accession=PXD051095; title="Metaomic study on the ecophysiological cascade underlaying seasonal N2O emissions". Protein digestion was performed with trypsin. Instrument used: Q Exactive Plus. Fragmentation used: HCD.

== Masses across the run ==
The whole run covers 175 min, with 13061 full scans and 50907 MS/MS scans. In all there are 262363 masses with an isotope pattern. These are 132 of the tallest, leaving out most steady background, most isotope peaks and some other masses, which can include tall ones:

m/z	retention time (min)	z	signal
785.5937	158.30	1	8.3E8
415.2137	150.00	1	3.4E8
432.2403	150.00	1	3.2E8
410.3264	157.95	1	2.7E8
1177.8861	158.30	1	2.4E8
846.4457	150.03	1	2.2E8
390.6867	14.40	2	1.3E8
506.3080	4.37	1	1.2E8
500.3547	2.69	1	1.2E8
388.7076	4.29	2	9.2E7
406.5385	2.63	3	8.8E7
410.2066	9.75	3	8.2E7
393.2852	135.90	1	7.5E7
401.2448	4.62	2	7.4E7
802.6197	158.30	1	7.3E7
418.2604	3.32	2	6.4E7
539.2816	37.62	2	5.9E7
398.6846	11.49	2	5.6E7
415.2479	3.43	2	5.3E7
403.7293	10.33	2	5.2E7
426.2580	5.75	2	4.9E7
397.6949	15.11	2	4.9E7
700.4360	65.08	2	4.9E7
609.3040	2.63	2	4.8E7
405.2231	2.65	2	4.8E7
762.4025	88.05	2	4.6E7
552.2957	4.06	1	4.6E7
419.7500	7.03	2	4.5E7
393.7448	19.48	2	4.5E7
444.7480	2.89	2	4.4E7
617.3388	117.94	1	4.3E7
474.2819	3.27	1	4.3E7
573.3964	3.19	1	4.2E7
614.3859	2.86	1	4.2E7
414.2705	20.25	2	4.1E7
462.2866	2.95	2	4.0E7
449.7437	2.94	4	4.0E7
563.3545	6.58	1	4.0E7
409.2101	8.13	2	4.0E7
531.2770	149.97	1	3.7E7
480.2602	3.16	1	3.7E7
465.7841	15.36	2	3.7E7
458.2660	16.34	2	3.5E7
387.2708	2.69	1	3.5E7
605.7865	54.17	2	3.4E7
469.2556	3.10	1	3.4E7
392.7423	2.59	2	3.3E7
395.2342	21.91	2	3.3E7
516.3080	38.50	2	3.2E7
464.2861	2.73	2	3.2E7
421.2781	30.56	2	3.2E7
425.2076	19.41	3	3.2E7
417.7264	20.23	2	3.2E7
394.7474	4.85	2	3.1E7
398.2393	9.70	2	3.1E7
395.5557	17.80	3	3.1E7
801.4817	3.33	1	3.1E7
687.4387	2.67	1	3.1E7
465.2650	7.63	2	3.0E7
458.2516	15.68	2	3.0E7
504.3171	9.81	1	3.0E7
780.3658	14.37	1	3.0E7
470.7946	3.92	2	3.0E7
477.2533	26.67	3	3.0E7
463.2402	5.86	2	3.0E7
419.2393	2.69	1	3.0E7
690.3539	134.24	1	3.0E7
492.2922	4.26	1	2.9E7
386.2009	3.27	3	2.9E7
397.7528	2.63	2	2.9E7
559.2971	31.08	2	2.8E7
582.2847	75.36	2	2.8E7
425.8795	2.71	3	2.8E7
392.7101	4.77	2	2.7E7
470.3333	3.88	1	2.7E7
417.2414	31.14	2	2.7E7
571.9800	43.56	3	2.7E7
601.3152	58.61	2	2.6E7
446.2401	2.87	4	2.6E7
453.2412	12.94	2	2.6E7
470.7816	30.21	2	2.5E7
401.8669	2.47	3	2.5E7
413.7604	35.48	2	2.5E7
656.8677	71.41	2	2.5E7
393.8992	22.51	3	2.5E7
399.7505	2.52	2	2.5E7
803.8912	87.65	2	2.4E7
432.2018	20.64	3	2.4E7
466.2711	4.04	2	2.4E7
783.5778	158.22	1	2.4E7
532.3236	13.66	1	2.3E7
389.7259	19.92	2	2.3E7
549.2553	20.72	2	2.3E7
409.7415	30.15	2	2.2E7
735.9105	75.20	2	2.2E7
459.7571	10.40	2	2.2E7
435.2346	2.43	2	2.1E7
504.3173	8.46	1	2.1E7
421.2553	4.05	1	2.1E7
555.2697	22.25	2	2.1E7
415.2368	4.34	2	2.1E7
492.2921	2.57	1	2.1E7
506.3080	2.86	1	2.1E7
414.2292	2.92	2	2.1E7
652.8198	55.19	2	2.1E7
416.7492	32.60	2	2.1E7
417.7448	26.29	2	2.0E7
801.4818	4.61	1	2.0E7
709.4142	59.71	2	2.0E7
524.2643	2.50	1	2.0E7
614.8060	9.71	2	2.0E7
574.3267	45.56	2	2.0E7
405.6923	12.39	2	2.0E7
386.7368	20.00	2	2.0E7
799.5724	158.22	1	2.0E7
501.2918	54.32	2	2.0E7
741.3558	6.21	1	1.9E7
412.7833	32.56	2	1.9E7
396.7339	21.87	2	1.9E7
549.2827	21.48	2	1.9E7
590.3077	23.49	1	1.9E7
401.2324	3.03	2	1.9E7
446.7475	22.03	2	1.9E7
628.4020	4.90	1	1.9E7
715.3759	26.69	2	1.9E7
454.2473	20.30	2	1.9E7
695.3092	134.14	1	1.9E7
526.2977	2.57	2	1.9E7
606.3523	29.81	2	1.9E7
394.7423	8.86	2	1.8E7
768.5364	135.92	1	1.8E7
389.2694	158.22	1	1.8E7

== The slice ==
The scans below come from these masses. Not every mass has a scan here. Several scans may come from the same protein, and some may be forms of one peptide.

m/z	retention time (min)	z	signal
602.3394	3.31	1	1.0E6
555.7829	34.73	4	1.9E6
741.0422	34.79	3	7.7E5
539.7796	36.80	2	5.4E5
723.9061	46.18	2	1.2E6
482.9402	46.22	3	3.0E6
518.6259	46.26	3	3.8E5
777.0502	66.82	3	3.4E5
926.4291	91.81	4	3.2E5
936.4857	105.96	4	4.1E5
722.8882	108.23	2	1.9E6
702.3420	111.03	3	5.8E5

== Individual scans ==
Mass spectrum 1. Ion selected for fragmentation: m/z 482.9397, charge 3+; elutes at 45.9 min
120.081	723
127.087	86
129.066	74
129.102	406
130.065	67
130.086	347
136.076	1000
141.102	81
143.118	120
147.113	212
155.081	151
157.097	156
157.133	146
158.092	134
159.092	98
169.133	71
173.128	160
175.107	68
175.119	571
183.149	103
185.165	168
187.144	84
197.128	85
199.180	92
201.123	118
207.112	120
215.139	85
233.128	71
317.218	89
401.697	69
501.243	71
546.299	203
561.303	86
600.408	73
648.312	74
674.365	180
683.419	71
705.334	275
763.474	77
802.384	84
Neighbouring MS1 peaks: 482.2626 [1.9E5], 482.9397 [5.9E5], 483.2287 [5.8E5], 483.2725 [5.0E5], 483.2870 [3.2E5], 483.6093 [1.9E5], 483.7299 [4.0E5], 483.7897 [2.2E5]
Candidates:
1. KFDAVIVGAGGSGLR (fairly confident)
Source protein: Succinate dehydrogenase flavoprotein subunit (ACCUM_3366, A0A5S4F8V9, Candidatus Accumulibacter)
Annotation: 120.081 imm(F), 175.119 y1, 546.299 y6, 674.365 y8, 158.092 y1-NH3, 561.303 b5

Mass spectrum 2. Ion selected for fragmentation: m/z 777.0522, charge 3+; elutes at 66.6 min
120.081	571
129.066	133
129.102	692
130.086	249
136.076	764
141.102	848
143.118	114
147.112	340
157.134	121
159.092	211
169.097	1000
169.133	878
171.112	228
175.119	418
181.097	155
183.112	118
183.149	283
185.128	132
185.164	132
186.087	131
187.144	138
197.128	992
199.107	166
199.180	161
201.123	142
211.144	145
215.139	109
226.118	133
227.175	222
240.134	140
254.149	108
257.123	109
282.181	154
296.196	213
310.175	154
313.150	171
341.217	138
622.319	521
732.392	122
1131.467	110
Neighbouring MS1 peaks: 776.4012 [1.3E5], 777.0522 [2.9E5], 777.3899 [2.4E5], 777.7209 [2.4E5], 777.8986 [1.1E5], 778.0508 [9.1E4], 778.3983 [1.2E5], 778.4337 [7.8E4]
Candidates:
1. APIPVVPTC[Carbamidomethyl]HYQMGGVPTNYK (fairly confident)
Source protein: Succinate dehydrogenase flavoprotein subunit (ACCUM_3366, A0A5S4F8V9, Candidatus Accumulibacter)
Annotation: 169.097 b2, 141.102 a2, 136.076 imm(Y), 129.102 y1-H2O, 622.319 y5, 147.112 y1, 130.086 y1-NH3, 296.196 int(PVV), 313.150 int(PTN), 282.181 b3, 310.175 y2, 254.149 int(GVP)

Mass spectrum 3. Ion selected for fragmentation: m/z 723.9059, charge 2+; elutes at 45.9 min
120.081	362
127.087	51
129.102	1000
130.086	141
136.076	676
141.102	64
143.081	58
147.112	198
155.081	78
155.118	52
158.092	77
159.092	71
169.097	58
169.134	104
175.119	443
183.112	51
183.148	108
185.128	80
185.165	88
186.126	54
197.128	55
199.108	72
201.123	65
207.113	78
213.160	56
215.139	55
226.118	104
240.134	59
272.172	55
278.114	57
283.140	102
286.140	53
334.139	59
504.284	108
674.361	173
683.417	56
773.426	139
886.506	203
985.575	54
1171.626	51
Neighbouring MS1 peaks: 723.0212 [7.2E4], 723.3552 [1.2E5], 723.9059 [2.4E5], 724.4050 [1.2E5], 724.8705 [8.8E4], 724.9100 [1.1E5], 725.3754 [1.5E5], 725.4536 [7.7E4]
Candidates:
1. KFDAVIVGAGGSGLR (fairly confident)
Source protein: Succinate dehydrogenase flavoprotein subunit (ACCUM_3366, A0A5S4F8V9, Candidatus Accumulibacter)
Annotation: 175.119 y1, 120.081 imm(F), 886.506 y10, 674.361 y8, 773.426 y9, 158.092 y1-NH3, 334.139 int(FDA), 985.575 y11, 286.140 int(DAV), 1171.626 y13

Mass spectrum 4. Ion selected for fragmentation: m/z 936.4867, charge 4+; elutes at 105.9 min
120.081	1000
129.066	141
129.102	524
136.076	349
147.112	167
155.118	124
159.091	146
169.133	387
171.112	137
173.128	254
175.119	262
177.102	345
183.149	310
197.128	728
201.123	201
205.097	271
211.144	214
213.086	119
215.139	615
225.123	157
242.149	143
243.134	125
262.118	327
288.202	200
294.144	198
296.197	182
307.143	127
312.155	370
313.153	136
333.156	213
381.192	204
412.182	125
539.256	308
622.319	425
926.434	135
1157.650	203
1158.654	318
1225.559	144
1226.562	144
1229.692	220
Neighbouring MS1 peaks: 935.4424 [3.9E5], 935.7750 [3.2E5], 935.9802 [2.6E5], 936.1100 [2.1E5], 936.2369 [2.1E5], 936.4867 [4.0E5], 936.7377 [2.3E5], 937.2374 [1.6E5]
Candidates:
1. EISIQFAGIDPIKAPIPVVPTC[Carbamidomethyl]HYQMGGVPTNYK picked at isotope +2 (tentative)
Source protein: Succinate dehydrogenase flavoprotein subunit (ACCUM_3366, A0A5S4F8V9, Candidatus Accumulibacter), if the peptide is right
Annotation: 120.081 imm(F), 215.139 a2, 129.102 y1-H2O, 622.319 y5, 312.155 b3-H2O, 136.076 imm(Y), 539.256 y10-NH3^2, 381.192 y7-NH3^2, 296.197 int(PVV), 147.112 y1, 225.123 b2-H2O, 242.149 int(AGI), 313.153 int(PTN), 926.434 y16^2, 243.134 b2

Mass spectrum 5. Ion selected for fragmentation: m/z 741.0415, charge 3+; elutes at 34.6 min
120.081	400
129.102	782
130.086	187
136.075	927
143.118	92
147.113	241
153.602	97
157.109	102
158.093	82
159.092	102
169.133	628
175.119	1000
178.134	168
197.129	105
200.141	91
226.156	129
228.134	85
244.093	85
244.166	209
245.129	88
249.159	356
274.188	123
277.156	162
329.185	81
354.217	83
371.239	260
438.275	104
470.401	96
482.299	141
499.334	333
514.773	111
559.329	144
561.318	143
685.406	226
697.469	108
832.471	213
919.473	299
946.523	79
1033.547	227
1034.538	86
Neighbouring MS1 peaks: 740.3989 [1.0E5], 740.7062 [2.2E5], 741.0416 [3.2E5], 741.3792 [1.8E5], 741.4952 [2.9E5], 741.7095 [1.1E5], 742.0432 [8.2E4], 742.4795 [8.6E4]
Candidates:
1. IYQRPFGGHMSNFGEKPVR picked at isotope +1 (confident)
Source protein: Succinate dehydrogenase flavoprotein subunit (ACCUM_3366, A0A5S4F8V9, Candidatus Accumulibacter)
Annotation: 175.119 y1, 136.075 imm(Y), 169.133 int(PV-CO), 120.081 imm(F), 249.159 a2, 499.334 y4, 919.473 b8, 371.239 y3, 1033.547 y9, 685.406 y6, 832.471 y7, 277.156 b2, 561.318 b4, 482.299 y4-NH3, 226.156 int(KP), 274.188 y2, 197.129 int(PV), 157.109 y1-H2O, 245.129 int(PF), 354.217 y3-NH3, 158.093 y1-NH3, 946.523 y8

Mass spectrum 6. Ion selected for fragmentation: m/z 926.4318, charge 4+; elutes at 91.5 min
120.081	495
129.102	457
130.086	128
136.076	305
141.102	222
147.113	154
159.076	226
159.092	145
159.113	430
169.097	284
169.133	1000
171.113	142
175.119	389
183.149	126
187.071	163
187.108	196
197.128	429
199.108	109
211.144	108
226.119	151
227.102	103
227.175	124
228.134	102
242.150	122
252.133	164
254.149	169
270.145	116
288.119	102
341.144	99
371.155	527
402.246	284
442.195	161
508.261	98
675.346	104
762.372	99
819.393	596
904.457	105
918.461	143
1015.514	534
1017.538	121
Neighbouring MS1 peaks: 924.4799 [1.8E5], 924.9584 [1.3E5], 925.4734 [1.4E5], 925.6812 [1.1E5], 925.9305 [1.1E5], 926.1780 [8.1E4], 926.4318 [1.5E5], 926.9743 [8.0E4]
Candidates:
1. SVADGETGHAFGHFDFLAPTGDPATGEPVGSSADNLR picked at isotope +3 (tentative)
Source protein: Rubrerythrin (BN381_170008, R4Z3C0, Candidatus Neomicrothrix), if the peptide is right
Annotation: 819.393 y8, 1015.514 y10, 371.155 int(PTGD), 120.081 imm(F), 159.113 a2, 175.119 y1, 169.097 b2-H2O, 402.246 y3, 187.108 b2, 254.149 int(PVG), 252.133 int(APT-H2O), 918.461 y9, 270.145 int(APT), 675.346 y6, 288.119 int(GET), 762.372 y7, 341.144 int(GDPA), 508.261 y10^2

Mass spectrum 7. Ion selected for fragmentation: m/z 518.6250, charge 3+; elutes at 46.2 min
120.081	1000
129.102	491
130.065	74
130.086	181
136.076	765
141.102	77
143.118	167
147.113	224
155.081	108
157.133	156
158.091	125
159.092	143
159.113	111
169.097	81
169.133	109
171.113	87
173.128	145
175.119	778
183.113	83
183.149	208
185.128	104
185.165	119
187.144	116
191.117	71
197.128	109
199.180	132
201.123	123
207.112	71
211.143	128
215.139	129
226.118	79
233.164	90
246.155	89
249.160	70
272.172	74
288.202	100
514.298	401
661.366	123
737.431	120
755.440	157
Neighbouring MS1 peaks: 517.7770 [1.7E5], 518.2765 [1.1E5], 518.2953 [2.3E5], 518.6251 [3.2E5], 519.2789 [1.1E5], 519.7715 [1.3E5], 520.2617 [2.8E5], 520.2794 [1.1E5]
Candidates:
1. VRVEALSHFPIER picked at isotope +1 (fairly confident)
Source protein: Succinate dehydrogenase iron-sulfur subunit (frdB, A0A080M2G9, Candidatus Accumulibacter)
Annotation: 120.081 b2-NH3^2, 175.119 y1, 514.298 y4, 755.440 b7, 158.091 y1-NH3, 661.366 y5, 737.431 b7-H2O

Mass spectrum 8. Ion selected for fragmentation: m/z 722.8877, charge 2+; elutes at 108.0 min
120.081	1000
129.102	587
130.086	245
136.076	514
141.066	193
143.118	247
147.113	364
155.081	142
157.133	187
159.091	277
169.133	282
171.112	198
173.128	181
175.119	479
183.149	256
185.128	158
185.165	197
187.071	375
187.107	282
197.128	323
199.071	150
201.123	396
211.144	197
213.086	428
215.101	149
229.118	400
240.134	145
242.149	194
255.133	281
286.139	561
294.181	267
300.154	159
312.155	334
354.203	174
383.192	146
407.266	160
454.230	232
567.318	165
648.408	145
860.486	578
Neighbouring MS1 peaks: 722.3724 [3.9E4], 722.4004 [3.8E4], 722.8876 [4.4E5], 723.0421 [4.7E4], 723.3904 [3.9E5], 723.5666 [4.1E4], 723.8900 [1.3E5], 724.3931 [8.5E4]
Candidates:
1. ADVEGLPDVAALFK (confident)
Source protein: Rubrerythrin (BN381_170008, R4Z3C0, Candidatus Neomicrothrix)
Annotation: 120.081 imm(F), 129.102 y1-H2O, 860.486 y8, 286.139 b3, 187.071 b2, 147.113 y1, 312.155 int(PDV), 294.181 y2, 130.086 y1-NH3, 454.230 int(PDVAA), 242.149 int(VAA), 407.266 y3, 300.154 int(EGL), 383.192 int(GLPD), 648.408 y6

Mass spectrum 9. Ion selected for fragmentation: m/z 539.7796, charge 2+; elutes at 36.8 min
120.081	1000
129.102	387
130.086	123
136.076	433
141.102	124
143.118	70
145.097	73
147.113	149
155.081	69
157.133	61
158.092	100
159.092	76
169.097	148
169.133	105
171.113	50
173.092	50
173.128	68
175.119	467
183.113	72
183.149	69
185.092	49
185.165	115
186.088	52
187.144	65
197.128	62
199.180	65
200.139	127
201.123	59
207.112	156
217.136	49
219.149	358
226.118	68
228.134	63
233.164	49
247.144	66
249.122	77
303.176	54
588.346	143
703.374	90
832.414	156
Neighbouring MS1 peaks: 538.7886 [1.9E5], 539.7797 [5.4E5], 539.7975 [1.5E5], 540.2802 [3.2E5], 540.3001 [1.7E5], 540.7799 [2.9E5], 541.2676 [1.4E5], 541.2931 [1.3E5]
Candidates:
1. VFEDNSLVR (confident)
Source protein: 4-hydroxy-4-methyl-2-oxoglutarate aldolase (CRU78_01845, A0A6A7RP75, Candidatus Accumulibacter)
Annotation: 120.081 imm(F), 175.119 y1, 219.149 a2, 832.414 y7, 588.346 y5, 158.092 y1-NH3, 703.374 y6, 183.113 int(SL-H2O), 173.128 int(SL-CO), 247.144 b2, 201.123 int(SL)

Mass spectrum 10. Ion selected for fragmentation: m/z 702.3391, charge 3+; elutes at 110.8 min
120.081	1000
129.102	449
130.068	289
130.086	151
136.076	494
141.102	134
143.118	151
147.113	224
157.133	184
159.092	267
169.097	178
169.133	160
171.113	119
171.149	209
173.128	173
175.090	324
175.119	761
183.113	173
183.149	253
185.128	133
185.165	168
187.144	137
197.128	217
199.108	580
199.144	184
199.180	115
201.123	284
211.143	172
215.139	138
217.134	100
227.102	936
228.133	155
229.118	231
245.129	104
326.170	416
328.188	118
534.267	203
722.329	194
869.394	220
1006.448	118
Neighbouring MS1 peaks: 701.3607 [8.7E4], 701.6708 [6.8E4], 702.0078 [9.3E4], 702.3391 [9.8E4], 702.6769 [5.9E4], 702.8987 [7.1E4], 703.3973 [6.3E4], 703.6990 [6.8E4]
Candidates:
1. MAPEVVVELEHFGMPFDR picked at isotope +2 (fairly confident)
Source protein: Succinate dehydrogenase flavoprotein subunit (ACCUM_3366, A0A5S4F8V9, Candidatus Accumulibacter)
Annotation: 120.081 imm(F), 175.119 y1, 326.170 int(PEV), 175.090 a2, 869.394 y7, 534.267 y4, 722.329 y6, 328.188 int(EVV), 1006.448 y8

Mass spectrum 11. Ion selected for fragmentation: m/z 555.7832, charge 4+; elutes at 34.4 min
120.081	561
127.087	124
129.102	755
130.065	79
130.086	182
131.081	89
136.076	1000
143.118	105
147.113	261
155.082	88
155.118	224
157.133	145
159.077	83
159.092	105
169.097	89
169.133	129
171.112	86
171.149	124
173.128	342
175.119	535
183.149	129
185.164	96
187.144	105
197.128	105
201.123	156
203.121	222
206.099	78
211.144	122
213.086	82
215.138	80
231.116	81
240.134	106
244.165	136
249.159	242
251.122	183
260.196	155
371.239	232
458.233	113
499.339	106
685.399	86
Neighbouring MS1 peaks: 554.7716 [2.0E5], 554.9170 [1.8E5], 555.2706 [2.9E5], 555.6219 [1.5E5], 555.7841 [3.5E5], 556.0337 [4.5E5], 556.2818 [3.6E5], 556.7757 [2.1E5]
Candidates:
1. IYQRPFGGHMSNFGEKPVR (tentative)
Source protein: Succinate dehydrogenase flavoprotein subunit (ACCUM_3366, A0A5S4F8V9, Candidatus Accumulibacter), if the peptide is right
Annotation: 136.076 imm(Y), 120.081 imm(F), 175.119 y1, 249.159 a2, 371.239 y3, 499.339 y4, 685.399 y6

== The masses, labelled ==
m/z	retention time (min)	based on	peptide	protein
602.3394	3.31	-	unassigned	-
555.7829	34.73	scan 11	IYQRPFGGHMSNFGEKPVR (uncertain)	Succinate dehydrogenase flavoprotein subunit (A0A5S4F8V9), if the peptide is right
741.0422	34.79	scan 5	IYQRPFGGHMSNFGEKPVR picked at isotope +1	Succinate dehydrogenase flavoprotein subunit (A0A5S4F8V9)
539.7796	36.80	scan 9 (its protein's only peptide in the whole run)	VFEDNSLVR	4-hydroxy-4-methyl-2-oxoglutarate aldolase (A0A6A7RP75) (rests on one peptide)
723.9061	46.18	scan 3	KFDAVIVGAGGSGLR	Succinate dehydrogenase flavoprotein subunit (A0A5S4F8V9)
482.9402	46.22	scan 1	KFDAVIVGAGGSGLR	Succinate dehydrogenase flavoprotein subunit (A0A5S4F8V9)
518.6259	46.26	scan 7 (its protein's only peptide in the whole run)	VRVEALSHFPIER picked at isotope +1	frdB (rests on one peptide)
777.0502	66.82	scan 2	APIPVVPTC[Carbamidomethyl]HYQMGGVPTNYK	Succinate dehydrogenase flavoprotein subunit (A0A5S4F8V9)
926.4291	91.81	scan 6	SVADGETGHAFGHFDFLAPTGDPATGEPVGSSADNLR picked at isotope +3 (uncertain)	Rubrerythrin (R4Z3C0), if the peptide is right
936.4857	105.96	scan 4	EISIQFAGIDPIKAPIPVVPTC[Carbamidomethyl]HYQMGGVPTNYK picked at isotope +2 (uncertain)	Succinate dehydrogenase flavoprotein subunit (A0A5S4F8V9), if the peptide is right
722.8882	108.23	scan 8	ADVEGLPDVAALFK	Rubrerythrin (R4Z3C0)
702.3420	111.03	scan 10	MAPEVVVELEHFGMPFDR picked at isotope +2	Succinate dehydrogenase flavoprotein subunit (A0A5S4F8V9)

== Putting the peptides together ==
- Scans 1, 2, 3, 5 and 10: 4 peptides of Succinate dehydrogenase flavoprotein subunit (ACCUM_3366, A0A5S4F8V9, Candidatus Accumulibacter). These scans cover residues 10-24, 94-111, 117-135 and 347-367 of its 594 residues. Scans 4 and 11 may belong here too.